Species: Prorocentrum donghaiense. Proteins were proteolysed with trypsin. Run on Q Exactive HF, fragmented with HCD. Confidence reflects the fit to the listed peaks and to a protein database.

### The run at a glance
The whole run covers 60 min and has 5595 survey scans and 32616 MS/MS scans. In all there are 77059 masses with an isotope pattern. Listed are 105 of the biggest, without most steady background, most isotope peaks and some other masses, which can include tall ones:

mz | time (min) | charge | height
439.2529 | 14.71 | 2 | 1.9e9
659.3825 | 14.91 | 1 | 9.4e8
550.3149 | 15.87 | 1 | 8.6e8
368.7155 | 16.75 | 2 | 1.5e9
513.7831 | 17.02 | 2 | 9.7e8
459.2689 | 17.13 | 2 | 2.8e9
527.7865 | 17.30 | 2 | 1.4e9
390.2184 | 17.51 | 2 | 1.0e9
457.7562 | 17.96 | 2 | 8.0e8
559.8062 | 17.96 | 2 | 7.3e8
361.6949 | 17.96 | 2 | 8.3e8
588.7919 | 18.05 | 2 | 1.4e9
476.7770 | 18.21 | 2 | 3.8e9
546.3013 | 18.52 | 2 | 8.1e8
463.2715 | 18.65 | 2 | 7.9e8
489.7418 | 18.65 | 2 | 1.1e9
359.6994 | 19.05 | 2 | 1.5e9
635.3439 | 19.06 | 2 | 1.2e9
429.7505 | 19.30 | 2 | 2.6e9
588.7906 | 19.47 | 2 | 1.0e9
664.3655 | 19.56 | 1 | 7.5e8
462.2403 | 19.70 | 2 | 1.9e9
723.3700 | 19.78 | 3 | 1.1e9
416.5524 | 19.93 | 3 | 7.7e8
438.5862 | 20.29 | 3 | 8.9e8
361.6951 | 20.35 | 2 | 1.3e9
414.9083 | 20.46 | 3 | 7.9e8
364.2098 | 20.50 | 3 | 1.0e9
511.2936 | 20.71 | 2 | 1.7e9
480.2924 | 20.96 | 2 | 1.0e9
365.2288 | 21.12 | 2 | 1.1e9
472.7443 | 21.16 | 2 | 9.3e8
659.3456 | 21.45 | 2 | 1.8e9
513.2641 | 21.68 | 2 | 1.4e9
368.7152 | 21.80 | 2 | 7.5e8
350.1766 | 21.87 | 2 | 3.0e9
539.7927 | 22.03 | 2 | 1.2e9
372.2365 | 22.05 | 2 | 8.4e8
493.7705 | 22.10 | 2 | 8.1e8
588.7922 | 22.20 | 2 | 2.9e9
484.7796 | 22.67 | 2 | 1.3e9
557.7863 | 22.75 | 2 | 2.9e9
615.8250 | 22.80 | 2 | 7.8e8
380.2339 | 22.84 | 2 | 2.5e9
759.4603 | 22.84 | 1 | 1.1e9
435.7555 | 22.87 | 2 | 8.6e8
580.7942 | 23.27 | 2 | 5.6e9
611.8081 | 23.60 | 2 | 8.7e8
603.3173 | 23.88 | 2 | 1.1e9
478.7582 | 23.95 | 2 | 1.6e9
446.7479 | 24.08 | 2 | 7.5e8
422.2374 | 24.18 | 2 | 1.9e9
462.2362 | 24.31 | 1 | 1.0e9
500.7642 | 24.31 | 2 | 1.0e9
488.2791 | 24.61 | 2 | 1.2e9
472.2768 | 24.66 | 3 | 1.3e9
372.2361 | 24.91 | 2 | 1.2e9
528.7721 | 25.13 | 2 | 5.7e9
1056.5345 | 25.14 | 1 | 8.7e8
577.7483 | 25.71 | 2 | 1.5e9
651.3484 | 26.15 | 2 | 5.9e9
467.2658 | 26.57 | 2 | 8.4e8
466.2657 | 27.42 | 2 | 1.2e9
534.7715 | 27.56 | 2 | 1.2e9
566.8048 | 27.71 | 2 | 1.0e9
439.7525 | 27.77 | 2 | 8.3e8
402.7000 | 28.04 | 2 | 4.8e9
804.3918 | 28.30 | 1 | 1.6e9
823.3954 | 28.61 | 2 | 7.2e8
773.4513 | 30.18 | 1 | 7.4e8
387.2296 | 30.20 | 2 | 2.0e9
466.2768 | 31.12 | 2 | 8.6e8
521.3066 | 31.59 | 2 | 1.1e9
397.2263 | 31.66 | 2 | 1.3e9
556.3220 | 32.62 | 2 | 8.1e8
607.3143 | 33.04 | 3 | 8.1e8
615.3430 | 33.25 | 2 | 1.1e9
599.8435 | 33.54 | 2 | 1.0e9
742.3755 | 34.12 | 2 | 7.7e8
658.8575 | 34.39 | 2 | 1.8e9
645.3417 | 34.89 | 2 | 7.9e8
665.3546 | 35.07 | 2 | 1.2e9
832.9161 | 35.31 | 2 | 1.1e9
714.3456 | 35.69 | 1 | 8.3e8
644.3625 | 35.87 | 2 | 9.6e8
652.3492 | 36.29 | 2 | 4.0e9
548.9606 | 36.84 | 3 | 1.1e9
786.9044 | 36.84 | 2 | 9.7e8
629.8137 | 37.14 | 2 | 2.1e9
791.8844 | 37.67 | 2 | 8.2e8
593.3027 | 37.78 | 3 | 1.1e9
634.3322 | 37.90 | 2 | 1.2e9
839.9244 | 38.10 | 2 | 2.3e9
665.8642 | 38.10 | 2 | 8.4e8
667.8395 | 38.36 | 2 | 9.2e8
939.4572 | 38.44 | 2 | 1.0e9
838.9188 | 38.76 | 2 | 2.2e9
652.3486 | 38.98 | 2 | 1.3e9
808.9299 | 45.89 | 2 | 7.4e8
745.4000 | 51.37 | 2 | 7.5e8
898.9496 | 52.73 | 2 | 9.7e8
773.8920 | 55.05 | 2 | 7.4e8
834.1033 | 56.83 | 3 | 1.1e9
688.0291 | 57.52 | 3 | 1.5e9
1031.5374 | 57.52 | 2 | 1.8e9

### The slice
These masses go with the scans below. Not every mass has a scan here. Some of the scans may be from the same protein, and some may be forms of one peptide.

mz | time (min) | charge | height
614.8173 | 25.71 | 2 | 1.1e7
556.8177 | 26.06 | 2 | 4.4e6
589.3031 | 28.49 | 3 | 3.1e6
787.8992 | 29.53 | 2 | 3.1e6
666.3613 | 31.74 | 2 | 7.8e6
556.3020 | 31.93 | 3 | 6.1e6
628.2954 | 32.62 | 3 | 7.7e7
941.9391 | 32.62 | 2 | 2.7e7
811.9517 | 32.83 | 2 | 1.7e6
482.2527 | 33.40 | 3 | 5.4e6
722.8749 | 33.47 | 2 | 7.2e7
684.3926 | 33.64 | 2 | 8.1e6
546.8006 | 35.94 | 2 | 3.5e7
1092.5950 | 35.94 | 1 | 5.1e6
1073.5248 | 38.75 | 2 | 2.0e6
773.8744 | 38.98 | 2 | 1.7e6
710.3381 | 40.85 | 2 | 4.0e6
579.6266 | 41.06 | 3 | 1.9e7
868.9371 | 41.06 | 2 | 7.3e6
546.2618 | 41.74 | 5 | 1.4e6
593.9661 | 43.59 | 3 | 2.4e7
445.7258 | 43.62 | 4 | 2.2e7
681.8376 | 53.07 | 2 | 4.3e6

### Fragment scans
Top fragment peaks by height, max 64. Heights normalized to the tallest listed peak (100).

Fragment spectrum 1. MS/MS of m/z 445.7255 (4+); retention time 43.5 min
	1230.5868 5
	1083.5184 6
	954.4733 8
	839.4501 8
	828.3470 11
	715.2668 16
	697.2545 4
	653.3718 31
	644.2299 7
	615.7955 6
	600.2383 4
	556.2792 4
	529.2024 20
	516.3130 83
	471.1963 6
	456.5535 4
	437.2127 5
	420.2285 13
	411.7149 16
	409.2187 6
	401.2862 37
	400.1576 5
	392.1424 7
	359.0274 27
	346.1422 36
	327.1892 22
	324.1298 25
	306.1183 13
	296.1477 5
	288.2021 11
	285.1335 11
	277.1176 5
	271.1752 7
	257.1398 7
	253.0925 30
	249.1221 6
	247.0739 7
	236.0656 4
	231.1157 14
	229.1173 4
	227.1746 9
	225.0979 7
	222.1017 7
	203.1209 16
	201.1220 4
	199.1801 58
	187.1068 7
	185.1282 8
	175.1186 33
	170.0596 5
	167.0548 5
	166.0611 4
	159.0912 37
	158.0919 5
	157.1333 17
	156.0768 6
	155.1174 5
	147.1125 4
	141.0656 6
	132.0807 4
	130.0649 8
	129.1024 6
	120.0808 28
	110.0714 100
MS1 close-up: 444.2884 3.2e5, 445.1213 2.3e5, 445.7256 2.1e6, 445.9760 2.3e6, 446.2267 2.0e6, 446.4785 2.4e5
What each peak is: 175.1186 y1 | 288.2021 y2 | 401.2862 y3 | 516.3130 y4 | 653.3718 y5 | 327.1892 y5^2+ | 839.4501 y6 | 420.2285 y6^2+ | 954.4733 y7 | 1083.5184 y8 | 1230.5868 y9 | 615.7955 y9^2+ | 456.5535 y10^3+ | 227.1746 b2 | 158.0919 y1-NH3 | 271.1752 y2-NH3 | 411.7149 y6-NH3^2+ | 199.1801 a2 | 157.1333 internal LA-CO | 185.1282 internal LA | 201.1220 internal DI-CO | 225.0979 internal DH-CO | 229.1173 internal DI | 249.1221 internal FE-CO | 253.0925 internal DH | 257.1398 internal HF-CO | 277.1176 internal FE | 285.1335 internal HF | 324.1298 internal ADH | 392.1424 internal FED | 400.1576 internal DHF | 437.2127 internal LADH | 471.1963 internal ADHF | 529.2024 internal DHFE | 110.0714 H immonium | 120.0808 F immonium | 159.0912 W immonium
What it could be:
1. LLADHFEDWHDILR	99%

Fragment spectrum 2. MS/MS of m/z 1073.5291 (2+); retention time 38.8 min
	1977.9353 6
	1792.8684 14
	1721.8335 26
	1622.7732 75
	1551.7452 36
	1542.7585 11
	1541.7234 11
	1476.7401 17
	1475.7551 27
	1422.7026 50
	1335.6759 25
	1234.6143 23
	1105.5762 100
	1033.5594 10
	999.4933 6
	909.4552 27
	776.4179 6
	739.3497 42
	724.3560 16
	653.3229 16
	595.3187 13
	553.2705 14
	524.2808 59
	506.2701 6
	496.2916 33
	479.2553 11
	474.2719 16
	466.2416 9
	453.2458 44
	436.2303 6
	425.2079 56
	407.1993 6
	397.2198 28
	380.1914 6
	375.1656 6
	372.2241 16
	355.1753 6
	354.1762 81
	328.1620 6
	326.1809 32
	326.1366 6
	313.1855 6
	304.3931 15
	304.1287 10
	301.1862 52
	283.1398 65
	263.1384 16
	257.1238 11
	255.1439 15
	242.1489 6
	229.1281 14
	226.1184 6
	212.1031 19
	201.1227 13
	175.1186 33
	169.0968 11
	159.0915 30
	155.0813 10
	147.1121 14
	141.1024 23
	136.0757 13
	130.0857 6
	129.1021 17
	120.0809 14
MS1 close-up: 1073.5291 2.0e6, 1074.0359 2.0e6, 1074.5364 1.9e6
What each peak is: 175.1186 y1 | 466.2416 y4 | 553.2705 y5 | 739.3497 y6 | 909.4552 y8 | 1105.5762 y10 | 1234.6143 y11 | 1335.6759 y12 | 1422.7026 y13 | 1551.7452 y14 | 1622.7732 y15 | 1721.8335 y16 | 1792.8684 y17 | 169.0968 b2 | 226.1184 b3 | 283.1398 b4 | 354.1762 b5 | 425.2079 b6 | 524.2808 b7 | 595.3187 b8 | 724.3560 b9 | 407.1993 b6-H2O | 506.2701 b7-H2O | 141.1024 a2 | 255.1439 a4 | 326.1809 a5 | 397.2198 a6 | 155.0813 internal PG | 212.1031 internal PGG | 242.1489 internal AAV | 257.1238 internal GGAA | 313.1855 internal AAVA | 453.2458 internal PGGAAV | 136.0757 Y immonium | 159.0915 W immonium
What it could be:
1. APGGAAVAESTEPVGIWSGAYR	99%

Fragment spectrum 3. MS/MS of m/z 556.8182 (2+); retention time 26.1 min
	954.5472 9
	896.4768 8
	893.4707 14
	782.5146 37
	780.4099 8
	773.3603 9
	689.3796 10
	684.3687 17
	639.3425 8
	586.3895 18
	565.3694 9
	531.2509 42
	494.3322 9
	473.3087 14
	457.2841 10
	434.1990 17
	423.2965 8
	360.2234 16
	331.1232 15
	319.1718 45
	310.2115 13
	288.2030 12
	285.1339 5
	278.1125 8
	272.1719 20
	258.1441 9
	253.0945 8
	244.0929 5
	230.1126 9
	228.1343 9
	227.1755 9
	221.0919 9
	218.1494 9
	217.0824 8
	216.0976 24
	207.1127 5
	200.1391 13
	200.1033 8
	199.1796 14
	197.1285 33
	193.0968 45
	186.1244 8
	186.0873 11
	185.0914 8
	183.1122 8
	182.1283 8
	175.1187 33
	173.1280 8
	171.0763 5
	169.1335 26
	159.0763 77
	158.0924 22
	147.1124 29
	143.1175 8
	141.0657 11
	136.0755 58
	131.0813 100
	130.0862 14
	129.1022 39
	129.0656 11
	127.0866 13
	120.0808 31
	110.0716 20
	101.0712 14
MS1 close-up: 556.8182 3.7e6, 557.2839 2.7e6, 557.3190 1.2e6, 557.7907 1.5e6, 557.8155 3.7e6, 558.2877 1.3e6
What each peak is: 147.1124 y1 | 218.1494 y2 | 360.2234 y4 | 473.3087 y5 | 586.3895 y6 | 782.5146 y8 | 159.0763 b2 | 216.0976 b3 | 331.1232 b4 | 129.1022 y1-H2O | 130.0862 y1-NH3 | 200.1391 y2-H2O | 141.0657 b2-H2O | 131.0813 a2 | 244.0929 internal AGD | 310.2115 internal PVI | 423.2965 internal PVIL | 494.3322 internal PVILA | 565.3694 internal PVILAA
What it could be:
1. SAGDPVILAAAK	99%

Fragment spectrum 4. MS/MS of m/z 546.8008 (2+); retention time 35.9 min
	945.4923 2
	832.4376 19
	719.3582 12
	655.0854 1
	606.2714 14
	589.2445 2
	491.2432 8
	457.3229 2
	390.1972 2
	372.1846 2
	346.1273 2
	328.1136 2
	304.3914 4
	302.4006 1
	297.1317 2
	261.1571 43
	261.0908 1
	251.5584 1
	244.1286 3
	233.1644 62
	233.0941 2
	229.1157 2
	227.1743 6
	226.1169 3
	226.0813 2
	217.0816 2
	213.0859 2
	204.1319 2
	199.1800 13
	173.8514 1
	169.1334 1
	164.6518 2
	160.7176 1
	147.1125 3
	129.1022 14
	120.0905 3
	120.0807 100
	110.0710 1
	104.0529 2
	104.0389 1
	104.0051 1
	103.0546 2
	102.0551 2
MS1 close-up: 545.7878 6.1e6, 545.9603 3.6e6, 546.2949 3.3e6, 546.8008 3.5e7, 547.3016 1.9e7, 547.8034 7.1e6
What each peak is: 147.1125 y1 | 390.1972 y3 | 491.2432 y4 | 606.2714 y5 | 719.3582 y6 | 261.1571 b2 | 832.4376 b7 | 129.1022 y1-H2O | 244.1286 y2-NH3 | 372.1846 y3-H2O | 589.2445 y5-NH3 | 233.1644 a2 | 199.1800 internal LL-CO | 217.0816 internal DT | 227.1743 internal LL | 229.1157 internal ID | 102.0551 E immonium | 120.0807 F immonium
What it could be:
1. FLLIDTENK	99%

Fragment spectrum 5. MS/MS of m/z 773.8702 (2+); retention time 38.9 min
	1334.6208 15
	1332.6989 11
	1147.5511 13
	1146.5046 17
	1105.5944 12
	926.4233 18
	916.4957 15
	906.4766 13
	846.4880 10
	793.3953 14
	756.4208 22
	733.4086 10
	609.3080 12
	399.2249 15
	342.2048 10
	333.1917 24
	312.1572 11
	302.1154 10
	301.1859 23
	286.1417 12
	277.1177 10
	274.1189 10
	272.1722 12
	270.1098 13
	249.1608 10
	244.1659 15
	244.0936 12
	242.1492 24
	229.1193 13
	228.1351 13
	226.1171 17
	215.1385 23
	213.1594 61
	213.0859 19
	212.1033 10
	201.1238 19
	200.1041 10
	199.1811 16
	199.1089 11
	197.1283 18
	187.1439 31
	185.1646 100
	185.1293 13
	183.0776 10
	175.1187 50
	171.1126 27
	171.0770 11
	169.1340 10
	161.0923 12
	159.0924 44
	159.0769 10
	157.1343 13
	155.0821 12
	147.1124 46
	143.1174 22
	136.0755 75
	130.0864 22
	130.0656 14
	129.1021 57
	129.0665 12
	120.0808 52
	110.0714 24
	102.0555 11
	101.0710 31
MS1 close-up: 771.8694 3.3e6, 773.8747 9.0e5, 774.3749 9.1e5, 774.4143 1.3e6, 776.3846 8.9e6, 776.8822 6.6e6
What each peak is: no ion series assigned
What it could be: unknown

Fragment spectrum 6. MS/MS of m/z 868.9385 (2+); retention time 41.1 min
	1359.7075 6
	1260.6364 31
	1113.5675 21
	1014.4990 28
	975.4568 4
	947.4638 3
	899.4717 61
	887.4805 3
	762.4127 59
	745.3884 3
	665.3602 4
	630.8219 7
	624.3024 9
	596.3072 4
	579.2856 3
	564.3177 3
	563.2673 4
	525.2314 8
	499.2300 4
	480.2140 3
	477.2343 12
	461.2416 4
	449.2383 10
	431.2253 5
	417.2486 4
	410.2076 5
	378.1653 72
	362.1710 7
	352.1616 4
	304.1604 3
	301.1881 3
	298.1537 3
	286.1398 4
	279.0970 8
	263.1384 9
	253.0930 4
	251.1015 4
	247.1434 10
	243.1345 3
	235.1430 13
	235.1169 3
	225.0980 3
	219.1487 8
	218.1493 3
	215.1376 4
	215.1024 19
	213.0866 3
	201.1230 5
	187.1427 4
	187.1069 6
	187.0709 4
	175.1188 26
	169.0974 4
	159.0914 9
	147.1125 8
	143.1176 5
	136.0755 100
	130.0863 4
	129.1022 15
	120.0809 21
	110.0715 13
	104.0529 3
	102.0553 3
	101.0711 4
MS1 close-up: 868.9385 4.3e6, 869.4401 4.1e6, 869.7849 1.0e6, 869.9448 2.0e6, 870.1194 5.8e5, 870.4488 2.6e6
What each peak is: 175.1188 y1 | 304.1604 y2 | 417.2486 y3 | 564.3177 y4 | 665.3602 y5 | 762.4127 y6 | 899.4717 y7 | 1014.4990 y8 | 1113.5675 y9 | 1260.6364 y10 | 630.8219 y10^2+ | 1359.7075 y11 | 215.1024 b2 | 378.1653 b3 | 477.2343 b4 | 624.3024 b5 | 975.4568 b8 | 745.3884 y6-NH3 | 187.1069 a2 | 449.2383 a4 | 596.3072 a5 | 947.4638 a8 | 215.1376 internal LE-CO | 219.1487 internal VF-CO | 225.0980 internal DH-CO | 235.1169 internal HP | 235.1430 internal YV-CO | 243.1345 internal LE | 247.1434 internal VF | 251.1015 internal DY-CO | 253.0930 internal DH | 263.1384 internal YV | 279.0970 internal DY | 352.1616 internal VDH | 362.1710 internal FVD | 410.2076 internal YVF | 461.2416 internal VFVD | 499.2300 internal FVDH | 525.2314 internal DYVF | 102.0553 E immonium | 110.0715 H immonium | 120.0809 F immonium | 136.0755 Y immonium
What it could be:
1. VDYVFVDHPTFLER	99%

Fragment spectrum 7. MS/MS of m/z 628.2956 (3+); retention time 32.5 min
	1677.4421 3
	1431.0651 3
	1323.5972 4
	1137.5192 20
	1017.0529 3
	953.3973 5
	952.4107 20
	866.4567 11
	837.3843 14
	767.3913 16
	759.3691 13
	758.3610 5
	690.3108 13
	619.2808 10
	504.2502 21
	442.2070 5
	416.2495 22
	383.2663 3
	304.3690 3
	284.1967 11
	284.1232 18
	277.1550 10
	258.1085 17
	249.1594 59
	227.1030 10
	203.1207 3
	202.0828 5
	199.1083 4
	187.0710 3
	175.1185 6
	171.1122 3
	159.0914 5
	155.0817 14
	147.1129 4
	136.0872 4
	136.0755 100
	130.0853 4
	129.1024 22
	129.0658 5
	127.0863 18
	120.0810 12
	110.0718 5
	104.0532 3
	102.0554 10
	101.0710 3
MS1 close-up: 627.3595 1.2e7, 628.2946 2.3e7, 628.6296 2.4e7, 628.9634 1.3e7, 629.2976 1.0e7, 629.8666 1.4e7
What each peak is: 175.1185 y1 | 504.2502 y4 | 619.2808 y5 | 690.3108 y6 | 837.3843 y7 | 952.4107 y8 | 1137.5192 y10 | 1323.5972 y11 | 277.1550 b2 | 249.1594 a2 | 127.0863 internal GP-CO | 155.0817 internal GP | 187.0710 internal AD | 199.1083 internal PE-CO | 227.1030 internal PE | 284.1232 internal GPE | 101.0710 Q immonium | 102.0554 E immonium | 120.0810 F immonium | 136.0755 Y immonium | 159.0914 W immonium
What it could be:
1. LYGPEWGKDFADNQSR	99%

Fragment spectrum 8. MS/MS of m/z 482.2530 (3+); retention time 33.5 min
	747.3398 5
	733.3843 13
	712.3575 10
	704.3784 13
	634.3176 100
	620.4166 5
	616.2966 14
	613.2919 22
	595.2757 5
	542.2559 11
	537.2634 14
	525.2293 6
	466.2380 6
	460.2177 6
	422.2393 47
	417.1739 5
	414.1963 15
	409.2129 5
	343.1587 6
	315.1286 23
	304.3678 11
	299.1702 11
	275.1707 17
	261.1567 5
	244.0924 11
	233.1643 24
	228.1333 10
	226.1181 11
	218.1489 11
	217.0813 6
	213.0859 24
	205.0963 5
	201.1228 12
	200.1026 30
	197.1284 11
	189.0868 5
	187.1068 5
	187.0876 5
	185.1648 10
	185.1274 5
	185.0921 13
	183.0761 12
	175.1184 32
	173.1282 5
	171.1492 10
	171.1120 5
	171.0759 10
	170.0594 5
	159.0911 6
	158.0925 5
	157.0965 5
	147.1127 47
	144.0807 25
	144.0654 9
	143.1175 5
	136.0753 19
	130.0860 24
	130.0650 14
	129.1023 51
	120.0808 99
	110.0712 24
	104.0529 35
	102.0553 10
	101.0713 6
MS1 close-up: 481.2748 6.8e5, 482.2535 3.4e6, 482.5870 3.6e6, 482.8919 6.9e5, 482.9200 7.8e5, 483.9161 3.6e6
What each peak is: 147.1127 y1 | 218.1489 y2 | 275.1707 y3 | 422.2393 y4 | 537.2634 y5 | 634.3176 y6 | 733.3843 y7 | 200.1026 b2 | 299.1702 b3 | 414.1963 b4 | 542.2559 b6 | 613.2919 b7 | 712.3575 b8 | 129.1023 y1-H2O | 130.0860 y1-NH3 | 201.1228 y2-NH3 | 183.0761 b2-NH3 | 525.2293 b6-NH3 | 595.2757 b7-H2O | 143.1175 internal AV-CO | 171.1120 internal AV | 185.0921 internal PD-CO | 197.1284 internal VP | 205.0963 internal FG | 213.0859 internal PD | 228.1333 internal QV | 244.0924 internal DAG | 315.1286 internal DAGA | 343.1587 internal QVD | 417.1739 internal PDFG | 101.0713 Q immonium | 120.0808 F immonium
What it could be:
1. AQVDAGAVVPDFGAK	99%

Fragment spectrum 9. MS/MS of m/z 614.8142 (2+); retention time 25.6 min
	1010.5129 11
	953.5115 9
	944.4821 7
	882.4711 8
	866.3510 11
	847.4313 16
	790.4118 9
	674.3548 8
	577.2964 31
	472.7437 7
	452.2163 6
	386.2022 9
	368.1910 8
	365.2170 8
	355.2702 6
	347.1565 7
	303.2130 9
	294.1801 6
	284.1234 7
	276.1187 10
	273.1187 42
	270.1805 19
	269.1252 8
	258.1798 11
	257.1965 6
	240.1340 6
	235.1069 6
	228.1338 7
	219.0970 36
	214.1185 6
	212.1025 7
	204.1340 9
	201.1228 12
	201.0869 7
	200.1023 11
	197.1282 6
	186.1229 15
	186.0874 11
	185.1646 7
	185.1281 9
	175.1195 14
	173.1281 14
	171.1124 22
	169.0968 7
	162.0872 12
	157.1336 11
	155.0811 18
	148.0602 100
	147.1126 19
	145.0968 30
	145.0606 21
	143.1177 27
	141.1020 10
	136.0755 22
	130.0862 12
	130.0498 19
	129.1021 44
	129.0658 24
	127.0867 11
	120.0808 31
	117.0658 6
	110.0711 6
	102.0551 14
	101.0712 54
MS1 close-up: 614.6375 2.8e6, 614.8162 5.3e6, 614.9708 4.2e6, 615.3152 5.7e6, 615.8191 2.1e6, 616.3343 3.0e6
What each peak is: 147.1126 y1 | 294.1801 y2 | 365.2170 y3 | 577.2964 y5 | 790.4118 y8 | 847.4313 y9 | 944.4821 y10 | 472.7437 y10^2+ | 171.1124 b2 | 228.1338 b3 | 129.1021 y1-H2O | 130.0862 y1-NH3 | 143.1177 a2 | 186.0874 internal AGG | 212.1025 internal GGP | 214.1185 internal GGV | 269.1252 internal GGPG | 284.1234 internal PDA | 368.1910 internal PGGGV | 120.0808 F immonium
What it could be:
1. VAGGPGGGVPDAFK	90%

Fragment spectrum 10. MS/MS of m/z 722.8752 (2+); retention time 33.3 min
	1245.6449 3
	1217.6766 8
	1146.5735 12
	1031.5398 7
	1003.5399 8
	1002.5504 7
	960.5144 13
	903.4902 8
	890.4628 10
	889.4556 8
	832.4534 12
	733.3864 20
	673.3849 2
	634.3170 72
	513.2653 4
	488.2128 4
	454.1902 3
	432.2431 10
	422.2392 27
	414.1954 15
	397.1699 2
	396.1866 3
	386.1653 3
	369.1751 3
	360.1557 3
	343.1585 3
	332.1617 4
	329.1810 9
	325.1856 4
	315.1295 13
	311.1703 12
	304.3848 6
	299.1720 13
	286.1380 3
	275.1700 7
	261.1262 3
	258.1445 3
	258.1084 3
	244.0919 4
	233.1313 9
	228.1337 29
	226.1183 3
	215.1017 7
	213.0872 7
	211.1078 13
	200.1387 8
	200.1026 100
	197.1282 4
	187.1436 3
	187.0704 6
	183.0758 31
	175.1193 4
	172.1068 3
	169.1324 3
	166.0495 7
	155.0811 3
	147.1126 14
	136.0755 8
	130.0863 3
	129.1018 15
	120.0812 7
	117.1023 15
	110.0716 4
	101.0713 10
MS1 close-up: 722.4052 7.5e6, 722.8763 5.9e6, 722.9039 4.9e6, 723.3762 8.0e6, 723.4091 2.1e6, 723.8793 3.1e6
The same neutral mass as scan 8, at another charge and at about the same time. Recurring here: scan 8's b2, b3, b4, y1, y3, y4, y6 and y7.
What each peak is: 147.1126 y1 | 275.1700 y3 | 422.2392 y4 | 634.3170 y6 | 733.3864 y7 | 832.4534 y8 | 903.4902 y9 | 960.5144 y10 | 1031.5398 y11 | 1146.5735 y12 | 1245.6449 y13 | 200.1026 b2 | 299.1720 b3 | 414.1954 b4 | 129.1018 y1-H2O | 130.0863 y1-NH3 | 200.1387 y2-H2O | 258.1445 y3-NH3 | 183.0758 b2-NH3 | 396.1866 b4-H2O | 397.1699 b4-NH3 | 890.4628 b10-H2O | 172.1068 a2 | 169.1324 internal VP-CO | 187.0704 internal DA | 197.1282 internal VP | 213.0872 internal PD | 215.1017 internal VD | 228.1337 internal QV | 244.0919 internal DAG | 286.1380 internal VDA | 315.1295 internal DAGA | 343.1585 internal QVD | 360.1557 internal PDF | 488.2128 internal PDFGA | 101.0713 Q immonium | 120.0812 F immonium
What it could be:
1. AQVDAGAVVPDFGAK	99%

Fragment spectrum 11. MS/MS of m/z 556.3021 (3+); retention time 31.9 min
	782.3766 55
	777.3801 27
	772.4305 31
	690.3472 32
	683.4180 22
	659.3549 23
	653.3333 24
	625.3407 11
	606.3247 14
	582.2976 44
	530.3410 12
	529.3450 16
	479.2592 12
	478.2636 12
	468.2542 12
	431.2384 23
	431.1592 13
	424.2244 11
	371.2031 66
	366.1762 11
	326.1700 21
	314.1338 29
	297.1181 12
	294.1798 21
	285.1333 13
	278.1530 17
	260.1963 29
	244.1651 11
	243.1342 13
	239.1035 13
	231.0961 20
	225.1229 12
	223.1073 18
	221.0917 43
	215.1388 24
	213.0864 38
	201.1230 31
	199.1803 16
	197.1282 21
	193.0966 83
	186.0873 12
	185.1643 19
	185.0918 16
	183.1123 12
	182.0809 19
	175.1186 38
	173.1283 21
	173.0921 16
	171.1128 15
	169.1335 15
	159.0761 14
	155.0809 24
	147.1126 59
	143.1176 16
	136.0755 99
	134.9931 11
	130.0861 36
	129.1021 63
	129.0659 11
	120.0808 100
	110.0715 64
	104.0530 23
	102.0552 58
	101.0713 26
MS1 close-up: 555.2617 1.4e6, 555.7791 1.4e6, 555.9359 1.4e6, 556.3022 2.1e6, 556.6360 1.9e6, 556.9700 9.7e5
What each peak is: 147.1126 y1 | 294.1798 y2 | 431.2384 y3 | 659.3549 y5 | 772.4305 y6 | 371.2031 b3 | 468.2542 b4 | 582.2976 b5 | 653.3333 b6 | 782.3766 b7 | 129.1021 y1-H2O | 130.0861 y1-NH3 | 625.3407 a6 | 366.1762 internal EVH | 479.2592 internal IEVH | 102.0552 E immonium | 110.0715 H immonium
What it could be:
1. RVDPNAEIIEVHFK	99%

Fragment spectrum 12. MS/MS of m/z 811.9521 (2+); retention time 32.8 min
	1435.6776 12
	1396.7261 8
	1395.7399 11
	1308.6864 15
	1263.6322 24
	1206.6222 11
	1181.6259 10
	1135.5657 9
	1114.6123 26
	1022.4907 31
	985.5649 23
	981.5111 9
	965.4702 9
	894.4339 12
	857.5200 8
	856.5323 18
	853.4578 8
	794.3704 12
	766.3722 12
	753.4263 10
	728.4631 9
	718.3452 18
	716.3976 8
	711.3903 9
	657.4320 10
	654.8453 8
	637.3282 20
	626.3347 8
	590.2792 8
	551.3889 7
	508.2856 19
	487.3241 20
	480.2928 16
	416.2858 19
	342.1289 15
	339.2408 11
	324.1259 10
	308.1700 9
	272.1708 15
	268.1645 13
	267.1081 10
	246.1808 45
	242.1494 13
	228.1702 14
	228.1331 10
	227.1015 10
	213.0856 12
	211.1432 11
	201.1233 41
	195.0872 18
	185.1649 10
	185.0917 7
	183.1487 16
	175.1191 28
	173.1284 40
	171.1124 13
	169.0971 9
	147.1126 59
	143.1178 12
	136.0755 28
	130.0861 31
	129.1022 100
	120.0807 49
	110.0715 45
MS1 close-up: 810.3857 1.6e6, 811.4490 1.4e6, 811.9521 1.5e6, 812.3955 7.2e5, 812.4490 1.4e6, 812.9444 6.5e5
What each peak is: 147.1126 y1 | 246.1808 y2 | 416.2858 y4 | 487.3241 y5 | 657.4320 y7 | 728.4631 y8 | 856.5323 y10 | 985.5649 y11 | 1114.6123 y12 | 626.3347 y13^2+ | 1308.6864 y14 | 654.8453 y14^2+ | 711.3903 y15^2+ | 201.1233 b2 | 508.2856 b5 | 637.3282 b6 | 766.3722 b7 | 894.4339 b9 | 965.4702 b10 | 1022.4907 b11 | 1135.5657 b12 | 1206.6222 b13 | 1263.6322 b14 | 129.1022 y1-H2O | 130.0861 y1-NH3 | 228.1702 y2-H2O | 173.1284 a2 | 480.2928 a5 | 143.1178 internal IG-CO | 171.1124 internal IG | 195.0872 internal GH | 242.1494 internal AGI | 267.1081 internal HE | 308.1700 internal IGH | 110.0715 H immonium
What it could be:
1. SIIGHEEGAAGIAGIVK at M+1	99%

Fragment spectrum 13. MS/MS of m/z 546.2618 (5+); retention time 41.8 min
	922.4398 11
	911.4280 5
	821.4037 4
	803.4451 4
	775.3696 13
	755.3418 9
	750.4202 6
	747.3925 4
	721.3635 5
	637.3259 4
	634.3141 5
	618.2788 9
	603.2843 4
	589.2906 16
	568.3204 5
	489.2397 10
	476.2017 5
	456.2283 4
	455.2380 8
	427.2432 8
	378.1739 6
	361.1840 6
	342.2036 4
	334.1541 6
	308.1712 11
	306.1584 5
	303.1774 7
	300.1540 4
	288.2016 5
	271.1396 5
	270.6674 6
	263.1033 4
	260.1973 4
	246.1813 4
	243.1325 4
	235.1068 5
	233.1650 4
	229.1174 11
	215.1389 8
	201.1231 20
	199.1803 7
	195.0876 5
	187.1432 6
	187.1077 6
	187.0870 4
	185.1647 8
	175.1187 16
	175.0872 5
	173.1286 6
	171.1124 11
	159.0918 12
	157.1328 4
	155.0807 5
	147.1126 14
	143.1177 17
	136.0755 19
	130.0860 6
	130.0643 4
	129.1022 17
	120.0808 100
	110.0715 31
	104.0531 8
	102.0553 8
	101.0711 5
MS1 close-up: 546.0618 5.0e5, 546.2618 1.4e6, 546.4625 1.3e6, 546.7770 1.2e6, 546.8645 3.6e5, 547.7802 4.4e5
What each peak is: 175.1187 y1 | 303.1774 y2 | 489.2397 y4 | 618.2788 y5 | 755.3418 y6 | 378.1739 y6^2+ | 911.4280 y8 | 603.2843 y10^2+ | 171.1124 b2 | 308.1712 b3 | 455.2380 b4 | 568.3204 b5 | 803.4451 b8-H2O | 143.1177 a2 | 427.2432 a4 | 155.0807 internal PG | 195.0876 internal GH | 201.1231 internal VE-CO | 229.1174 internal VE | 235.1068 internal FD-CO | 263.1033 internal FD | 101.0711 Q immonium | 102.0553 E immonium | 110.0715 H immonium | 120.0808 F immonium
What it could be:
1. LGHFIPGVEHFDGDFFGVHEGEQR at M+1	90%

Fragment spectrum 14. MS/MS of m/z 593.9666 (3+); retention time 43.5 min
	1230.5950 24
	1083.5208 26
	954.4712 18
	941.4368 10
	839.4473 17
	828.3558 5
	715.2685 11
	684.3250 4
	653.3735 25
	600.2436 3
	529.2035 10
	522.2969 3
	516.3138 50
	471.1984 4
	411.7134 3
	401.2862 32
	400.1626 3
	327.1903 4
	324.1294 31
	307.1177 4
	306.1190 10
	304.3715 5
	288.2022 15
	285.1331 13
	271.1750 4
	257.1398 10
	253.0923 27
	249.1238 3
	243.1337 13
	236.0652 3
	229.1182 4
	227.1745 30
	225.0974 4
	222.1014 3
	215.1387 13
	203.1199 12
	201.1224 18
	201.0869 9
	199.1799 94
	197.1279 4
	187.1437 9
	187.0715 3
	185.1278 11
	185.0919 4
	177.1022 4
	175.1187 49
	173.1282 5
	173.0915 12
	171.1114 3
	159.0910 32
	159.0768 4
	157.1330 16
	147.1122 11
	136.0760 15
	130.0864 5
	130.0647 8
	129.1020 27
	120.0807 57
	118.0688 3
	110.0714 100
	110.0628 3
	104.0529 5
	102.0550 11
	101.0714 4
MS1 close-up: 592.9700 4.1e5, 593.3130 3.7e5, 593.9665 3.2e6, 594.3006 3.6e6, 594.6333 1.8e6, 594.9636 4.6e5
Same neutral mass as scan 1, in a different charge state and at about the same time. Shared peaks include that scan's y3, y4, y5, y5^2+, y6, y7, y8 and y9.
What each peak is: 175.1187 y1 | 288.2022 y2 | 401.2862 y3 | 516.3138 y4 | 653.3735 y5 | 327.1903 y5^2+ | 839.4473 y6 | 954.4712 y7 | 1083.5208 y8 | 1230.5950 y9 | 684.3250 y10^2+ | 227.1745 b2 | 941.4368 b8 | 271.1750 y2-NH3 | 411.7134 y6-NH3^2+ | 199.1799 a2 | 157.1330 internal LA-CO | 159.0768 internal AD-CO | 185.1278 internal LA | 187.0715 internal AD | 201.1224 internal DI-CO | 225.0974 internal DH-CO | 229.1182 internal DI | 253.0923 internal DH | 257.1398 internal HF-CO | 285.1331 internal HF | 324.1294 internal ADH | 400.1626 internal DHF | 471.1984 internal ADHF | 529.2035 internal DHFE | 102.0550 E immonium | 110.0714 H immonium | 120.0807 F immonium | 159.0910 W immonium
What it could be:
1. LLADHFEDWHDILR	99%

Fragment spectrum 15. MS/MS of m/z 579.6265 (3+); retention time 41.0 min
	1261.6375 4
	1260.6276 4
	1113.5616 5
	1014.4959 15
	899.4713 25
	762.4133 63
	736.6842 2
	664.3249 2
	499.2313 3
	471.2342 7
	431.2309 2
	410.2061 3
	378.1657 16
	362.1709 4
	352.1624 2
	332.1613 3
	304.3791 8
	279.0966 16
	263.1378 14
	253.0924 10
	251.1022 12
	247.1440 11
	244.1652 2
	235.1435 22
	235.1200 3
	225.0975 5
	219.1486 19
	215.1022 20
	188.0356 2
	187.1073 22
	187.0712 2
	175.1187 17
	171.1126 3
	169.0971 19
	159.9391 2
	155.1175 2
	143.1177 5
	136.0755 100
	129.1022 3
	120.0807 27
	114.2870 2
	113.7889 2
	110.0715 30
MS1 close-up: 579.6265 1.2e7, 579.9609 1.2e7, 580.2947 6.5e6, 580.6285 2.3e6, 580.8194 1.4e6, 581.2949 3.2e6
The same neutral mass as scan 6, in a different charge state and at about the same time. The peaks in common include scan 6's b2, b3, y1, y6, y7, y8, y9 and y10.
What each peak is: 175.1187 y1 | 762.4133 y6 | 899.4713 y7 | 1014.4959 y8 | 1113.5616 y9 | 1260.6276 y10 | 215.1022 b2 | 378.1657 b3 | 187.1073 a2 | 219.1486 internal VF-CO | 225.0975 internal DH-CO | 235.1200 internal HP | 235.1435 internal YV-CO | 247.1440 internal VF | 251.1022 internal DY-CO | 253.0924 internal DH | 263.1378 internal YV | 279.0966 internal DY | 352.1624 internal VDH | 362.1709 internal FVD | 410.2061 internal YVF | 499.2313 internal FVDH | 110.0715 H immonium | 120.0807 F immonium | 136.0755 Y immonium | 1261.6375 y10 isotope
What it could be:
1. VDYVFVDHPTFLER	99%

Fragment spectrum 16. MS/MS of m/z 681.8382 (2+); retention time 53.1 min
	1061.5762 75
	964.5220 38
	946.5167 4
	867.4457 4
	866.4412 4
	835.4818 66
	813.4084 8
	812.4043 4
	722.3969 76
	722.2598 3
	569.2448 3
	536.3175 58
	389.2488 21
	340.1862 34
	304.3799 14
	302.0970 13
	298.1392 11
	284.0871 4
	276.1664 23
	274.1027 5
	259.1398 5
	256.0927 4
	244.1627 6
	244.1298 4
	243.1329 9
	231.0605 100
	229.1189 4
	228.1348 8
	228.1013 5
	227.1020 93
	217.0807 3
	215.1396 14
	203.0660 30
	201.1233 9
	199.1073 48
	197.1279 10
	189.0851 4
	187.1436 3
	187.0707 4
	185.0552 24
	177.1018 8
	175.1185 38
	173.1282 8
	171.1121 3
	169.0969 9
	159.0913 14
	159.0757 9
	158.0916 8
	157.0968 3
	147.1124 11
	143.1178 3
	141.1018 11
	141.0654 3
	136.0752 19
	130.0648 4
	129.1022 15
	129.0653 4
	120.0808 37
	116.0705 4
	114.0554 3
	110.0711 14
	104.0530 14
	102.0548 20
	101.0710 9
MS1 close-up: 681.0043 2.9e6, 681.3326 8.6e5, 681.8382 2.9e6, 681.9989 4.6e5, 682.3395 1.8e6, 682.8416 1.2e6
What each peak is: 175.1185 y1 | 276.1664 y2 | 389.2488 y3 | 536.3175 y4 | 722.3969 y5 | 835.4818 y6 | 964.5220 y7 | 1061.5762 y8 | 231.0605 b2 | 302.0970 b3 | 158.0916 y1-NH3 | 259.1398 y2-NH3 | 946.5167 y7-H2O | 284.0871 b3-H2O | 203.0660 a2 | 274.1027 a3 | 141.1018 internal AP-CO | 159.0757 internal DA-CO | 169.0969 internal AP | 187.0707 internal DA | 187.1436 internal LT-CO | 197.1279 internal LT-H2O | 199.1073 internal PE-CO | 215.1396 internal LT | 227.1020 internal PE | 243.1329 internal EL | 298.1392 internal APE | 340.1862 internal PEL | 102.0548 E immonium | 120.0808 F immonium | 159.0913 W immonium
What it could be:
1. DDAPELWFLTR	99%

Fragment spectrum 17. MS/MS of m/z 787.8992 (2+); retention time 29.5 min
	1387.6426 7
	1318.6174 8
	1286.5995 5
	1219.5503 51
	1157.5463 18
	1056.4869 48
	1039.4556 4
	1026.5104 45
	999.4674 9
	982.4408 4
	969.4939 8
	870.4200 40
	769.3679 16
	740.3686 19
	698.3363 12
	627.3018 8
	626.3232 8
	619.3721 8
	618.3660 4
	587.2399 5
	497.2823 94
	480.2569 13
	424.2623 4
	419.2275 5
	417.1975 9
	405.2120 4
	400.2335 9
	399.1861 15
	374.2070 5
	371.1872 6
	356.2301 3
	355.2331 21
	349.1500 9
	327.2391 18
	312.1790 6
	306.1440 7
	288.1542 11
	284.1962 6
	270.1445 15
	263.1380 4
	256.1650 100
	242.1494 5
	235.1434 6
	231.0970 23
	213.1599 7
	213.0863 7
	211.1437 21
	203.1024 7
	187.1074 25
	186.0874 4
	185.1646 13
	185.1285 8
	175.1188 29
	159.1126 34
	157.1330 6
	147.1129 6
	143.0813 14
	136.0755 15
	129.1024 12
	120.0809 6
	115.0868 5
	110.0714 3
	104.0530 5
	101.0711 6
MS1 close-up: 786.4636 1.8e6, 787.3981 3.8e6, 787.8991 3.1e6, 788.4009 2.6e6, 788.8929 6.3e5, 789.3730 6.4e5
What each peak is: no ion series assigned
What it could be: unassigned
Part of the spectrum fits: AALVYGQMNEPPGAR/2 at m/z 787.39, with 143.0813 b2 | 175.1188 y1 | 256.1650 b3 | 355.2331 b4 | 400.2335 y4 | 497.2823 y5 | 626.3232 y6 | 740.3686 y7 | 999.4674 y9 | 1056.4869 y10 | 1219.5503 y11 | 1318.6174 y12

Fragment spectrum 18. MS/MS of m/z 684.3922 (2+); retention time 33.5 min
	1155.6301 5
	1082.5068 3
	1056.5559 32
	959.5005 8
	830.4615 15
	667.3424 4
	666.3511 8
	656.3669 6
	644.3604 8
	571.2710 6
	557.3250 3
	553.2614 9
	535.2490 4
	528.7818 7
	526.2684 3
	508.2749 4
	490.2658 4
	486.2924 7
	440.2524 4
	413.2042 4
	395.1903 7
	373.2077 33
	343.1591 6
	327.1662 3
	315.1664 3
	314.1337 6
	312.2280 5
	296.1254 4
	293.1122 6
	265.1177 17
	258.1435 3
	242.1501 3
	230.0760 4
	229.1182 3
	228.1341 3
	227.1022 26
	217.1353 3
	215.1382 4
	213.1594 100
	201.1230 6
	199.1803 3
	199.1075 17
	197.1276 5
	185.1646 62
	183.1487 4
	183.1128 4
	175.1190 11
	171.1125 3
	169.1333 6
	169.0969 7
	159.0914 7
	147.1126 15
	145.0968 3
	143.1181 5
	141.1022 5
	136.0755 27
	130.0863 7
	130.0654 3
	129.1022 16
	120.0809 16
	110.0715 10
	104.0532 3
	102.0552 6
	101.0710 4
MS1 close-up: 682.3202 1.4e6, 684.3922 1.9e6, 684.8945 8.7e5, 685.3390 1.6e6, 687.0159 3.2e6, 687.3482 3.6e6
What each peak is: 147.1126 y1 | 373.2077 y3 | 486.2924 y4 | 557.3250 y5 | 644.3604 y6 | 830.4615 y8 | 959.5005 y9 | 1056.5559 y10 | 528.7818 y10^2+ | 1155.6301 y11 | 213.1594 b2 | 312.2280 b3 | 129.1022 y1-H2O | 130.0863 y1-NH3 | 258.1435 y2-H2O | 185.1646 a2 | 169.1333 internal VP-CO | 197.1276 internal VP | 199.1075 internal PE-CO | 227.1022 internal PE | 296.1254 internal PES-H2O | 314.1337 internal PES | 413.2042 internal VPES | 571.2710 internal PESVSA | 102.0552 E immonium
What it could be:
1. LVVPESVSALPEK	99%

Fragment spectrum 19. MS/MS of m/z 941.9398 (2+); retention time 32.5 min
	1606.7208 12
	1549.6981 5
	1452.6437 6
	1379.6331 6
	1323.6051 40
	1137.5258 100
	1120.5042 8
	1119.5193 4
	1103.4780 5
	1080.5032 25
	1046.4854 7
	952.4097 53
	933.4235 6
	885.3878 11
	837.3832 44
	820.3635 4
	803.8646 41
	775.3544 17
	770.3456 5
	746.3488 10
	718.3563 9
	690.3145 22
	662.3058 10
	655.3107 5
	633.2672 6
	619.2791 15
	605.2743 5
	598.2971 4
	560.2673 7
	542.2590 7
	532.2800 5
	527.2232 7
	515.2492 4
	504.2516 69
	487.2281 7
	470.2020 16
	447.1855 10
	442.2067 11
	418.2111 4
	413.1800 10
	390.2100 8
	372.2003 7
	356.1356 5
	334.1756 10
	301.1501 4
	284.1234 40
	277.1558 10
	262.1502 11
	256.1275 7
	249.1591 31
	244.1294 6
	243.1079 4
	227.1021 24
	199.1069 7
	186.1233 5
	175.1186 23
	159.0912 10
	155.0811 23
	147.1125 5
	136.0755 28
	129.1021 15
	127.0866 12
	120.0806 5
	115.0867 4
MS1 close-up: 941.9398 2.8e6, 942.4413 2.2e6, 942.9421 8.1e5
Same neutral mass as scan 7, in a different charge state and at about the same time. Recurring here: that scan's y1, y4, y5, y6, y7, y8, y10 and y11.
What each peak is: 175.1186 y1 | 262.1502 y2 | 390.2100 y3 | 504.2516 y4 | 619.2791 y5 | 690.3145 y6 | 837.3832 y7 | 952.4097 y8 | 1080.5032 y9 | 1137.5258 y10 | 1323.6051 y11 | 662.3058 y11^2+ | 1452.6437 y12 | 1549.6981 y13 | 775.3544 y13^2+ | 1606.7208 y14 | 803.8646 y14^2+ | 885.3878 y15^2+ | 277.1558 b2 | 334.1756 b3 | 560.2673 b5 | 746.3488 b6 | 1046.4854 b9 | 1379.6331 b12 | 372.2003 y3-H2O | 487.2281 y4-NH3 | 820.3635 y7-NH3 | 1119.5193 y10-H2O | 1120.5042 y10-NH3 | 542.2590 b5-H2O | 249.1591 a2 | 718.3563 a6 | 933.4235 prec-NH3^2+ | 127.0866 internal GP-CO | 155.0811 internal GP | 186.1233 internal GK | 199.1069 internal PE-CO | 227.1021 internal PE | 243.1079 internal NQ | 244.1294 internal KD | 284.1234 internal GPE | 301.1501 internal GKD | 413.1800 internal PEW | 447.1855 internal YGPE | 470.2020 internal GPEW | 598.2971 internal PEWGK | 120.0806 F immonium | 136.0755 Y immonium | 159.0912 W immonium
What it could be:
1. LYGPEWGKDFADNQSR	99%

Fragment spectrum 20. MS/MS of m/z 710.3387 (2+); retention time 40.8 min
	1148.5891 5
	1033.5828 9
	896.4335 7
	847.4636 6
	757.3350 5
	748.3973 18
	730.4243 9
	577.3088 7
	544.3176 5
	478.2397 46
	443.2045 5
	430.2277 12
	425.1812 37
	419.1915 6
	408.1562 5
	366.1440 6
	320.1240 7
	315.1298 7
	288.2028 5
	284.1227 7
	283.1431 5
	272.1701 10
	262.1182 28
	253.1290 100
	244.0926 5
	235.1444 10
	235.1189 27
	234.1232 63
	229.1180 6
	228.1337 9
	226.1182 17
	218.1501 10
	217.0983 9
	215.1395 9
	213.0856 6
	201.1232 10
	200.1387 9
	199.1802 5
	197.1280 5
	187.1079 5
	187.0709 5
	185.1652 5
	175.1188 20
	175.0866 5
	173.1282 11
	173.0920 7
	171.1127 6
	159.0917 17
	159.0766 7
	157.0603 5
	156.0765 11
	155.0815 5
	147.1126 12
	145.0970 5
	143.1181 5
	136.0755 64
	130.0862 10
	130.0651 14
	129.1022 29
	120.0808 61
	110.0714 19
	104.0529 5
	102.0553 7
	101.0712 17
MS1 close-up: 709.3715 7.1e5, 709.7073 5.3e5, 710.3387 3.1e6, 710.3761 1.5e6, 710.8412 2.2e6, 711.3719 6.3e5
What each peak is: 156.0765 y1 | 253.1290 y2 | 478.2397 y4 | 577.3088 y5 | 262.1182 b2 | 425.1812 b3 | 235.1189 y2-H2O | 408.1562 b3-NH3 | 234.1232 a2 | 197.1280 internal VP | 226.1182 internal PQ | 320.1240 internal DGF | 419.1915 internal VDGF | 101.0712 Q immonium | 110.0714 H immonium | 120.0808 F immonium | 136.0755 Y immonium
What it could be:
1. NFYVDGFVPQPH	99%

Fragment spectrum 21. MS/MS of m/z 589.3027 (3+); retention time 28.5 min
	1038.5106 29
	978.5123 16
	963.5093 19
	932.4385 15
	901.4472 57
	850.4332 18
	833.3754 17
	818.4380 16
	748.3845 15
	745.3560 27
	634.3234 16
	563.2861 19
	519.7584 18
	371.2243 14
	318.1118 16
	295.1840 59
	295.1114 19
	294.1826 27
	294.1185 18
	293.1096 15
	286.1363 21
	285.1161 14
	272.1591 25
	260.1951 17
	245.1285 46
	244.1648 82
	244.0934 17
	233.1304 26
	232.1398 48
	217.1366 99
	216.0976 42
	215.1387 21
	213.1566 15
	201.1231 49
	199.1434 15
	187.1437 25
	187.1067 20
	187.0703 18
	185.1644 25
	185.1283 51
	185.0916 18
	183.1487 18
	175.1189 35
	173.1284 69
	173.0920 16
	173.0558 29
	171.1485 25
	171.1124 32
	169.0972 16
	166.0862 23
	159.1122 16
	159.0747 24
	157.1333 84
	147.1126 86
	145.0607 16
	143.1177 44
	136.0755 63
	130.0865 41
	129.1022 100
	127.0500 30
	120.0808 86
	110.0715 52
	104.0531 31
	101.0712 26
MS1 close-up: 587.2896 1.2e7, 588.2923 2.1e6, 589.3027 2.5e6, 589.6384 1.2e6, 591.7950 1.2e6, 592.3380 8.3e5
What each peak is: 175.1189 y1 | 232.1398 y2 | 745.3560 y7 | 901.4472 y9 | 1038.5106 y10 | 519.7584 y10^2+ | 173.0558 b2 | 244.0934 b3 | 286.1363 y5-H2O^2+ | 145.0607 a2 | 216.0976 a3 | 101.0712 Q immonium | 110.0715 H immonium
What it could be:
1. GDASLAVIHGVGVNQDGR at M+1	80%

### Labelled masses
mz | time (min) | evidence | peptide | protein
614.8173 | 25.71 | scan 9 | VAGGPGGGVPDAFK | Uncharacterized protein (A0ABN9W3Y1)
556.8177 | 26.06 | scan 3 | SAGDPVILAAAK | Uncharacterized protein (A0ABN9W3Y1)
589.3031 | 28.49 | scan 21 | GDASLAVIHGVGVNQDGR at M+1 (uncertain) | Uncharacterized protein (A0ABN9W3Y1), if the peptide is right
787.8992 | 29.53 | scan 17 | unknown | -
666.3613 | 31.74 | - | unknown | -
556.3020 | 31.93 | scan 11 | RVDPNAEIIEVHFK | 2Fe-2S ferredoxin-type domain-containing protein (A0ABN9SPH4)
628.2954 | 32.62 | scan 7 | LYGPEWGKDFADNQSR | Granule-bound starch synthase 1, chloroplastic/amyloplastic (A0ABN9XWZ1)
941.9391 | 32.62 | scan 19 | LYGPEWGKDFADNQSR | Granule-bound starch synthase 1, chloroplastic/amyloplastic (A0ABN9XWZ1)
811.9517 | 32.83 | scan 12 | SIIGHEEGAAGIAGIVK at M+1 | Uncharacterized protein (A0ABN9W3Y1)
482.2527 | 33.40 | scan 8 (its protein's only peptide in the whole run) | AQVDAGAVVPDFGAK | Uncharacterized protein (A0ABN9Q5J7) (rests on one peptide)
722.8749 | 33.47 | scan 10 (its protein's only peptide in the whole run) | AQVDAGAVVPDFGAK | Uncharacterized protein (A0ABN9Q5J7) (rests on one peptide)
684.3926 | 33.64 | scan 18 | LVVPESVSALPEK | Uncharacterized protein (A0ABN9W3Y1)
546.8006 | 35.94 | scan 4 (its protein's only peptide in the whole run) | FLLIDTENK | Mg-protoporphyrin IX chelatase (A0ABN9XE13) (rests on one peptide)
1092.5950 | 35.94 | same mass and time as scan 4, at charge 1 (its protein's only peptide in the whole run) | FLLIDTENK | Mg-protoporphyrin IX chelatase (A0ABN9XE13) (rests on one peptide)
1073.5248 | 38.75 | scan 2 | APGGAAVAESTEPVGIWSGAYR | Uncharacterized protein (A0ABN9W3Y1)
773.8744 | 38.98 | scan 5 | unknown | -
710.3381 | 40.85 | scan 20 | NFYVDGFVPQPH | 2Fe-2S ferredoxin-type domain-containing protein (A0ABN9SPH4)
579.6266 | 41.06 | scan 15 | VDYVFVDHPTFLER | Granule-bound starch synthase 1, chloroplastic/amyloplastic (A0ABN9XWZ1)
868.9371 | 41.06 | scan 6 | VDYVFVDHPTFLER | Granule-bound starch synthase 1, chloroplastic/amyloplastic (A0ABN9XWZ1)
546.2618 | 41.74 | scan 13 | LGHFIPGVEHFDGDFFGVHEGEQR at M+1 | Uncharacterized protein (A0ABN9W3Y1)
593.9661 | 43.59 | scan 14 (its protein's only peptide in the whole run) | LLADHFEDWHDILR | ER membrane protein complex subunit 10 (A0ABN9YEU4) (rests on one peptide)
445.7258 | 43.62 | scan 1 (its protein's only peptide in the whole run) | LLADHFEDWHDILR | ER membrane protein complex subunit 10 (A0ABN9YEU4) (rests on one peptide)
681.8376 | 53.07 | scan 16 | DDAPELWFLTR | Uncharacterized protein (A0ABN9W3Y1)

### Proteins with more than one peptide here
- Scans 2, 3, 9, 12, 13, 16 and 18: 7 peptides of Uncharacterized protein (PCOR1329_LOCUS63255, A0ABN9W3Y1, Prorocentrum cordatum). These scans cover residues 1214-1226, 4725-4753, 5308-5321, 5426-5447, 8030-8040 and 12650-12673 of its 15912 residues. Scan 21 may belong here too.
- Scans 6, 7, 15 and 19: 2 peptides of Granule-bound starch synthase 1, chloroplastic/amyloplastic (PCOR1329_LOCUS80560, A0ABN9XWZ1, Prorocentrum cordatum). These scans cover residues 393-406 and 415-430 of its 849 residues.
- Scans 11 and 20: 2 peptides of 2Fe-2S ferredoxin-type domain-containing protein (PCOR1329_LOCUS31363, A0ABN9SPH4, Prorocentrum cordatum). These scans cover residues 70-83 and 182-193 of its 193 residues.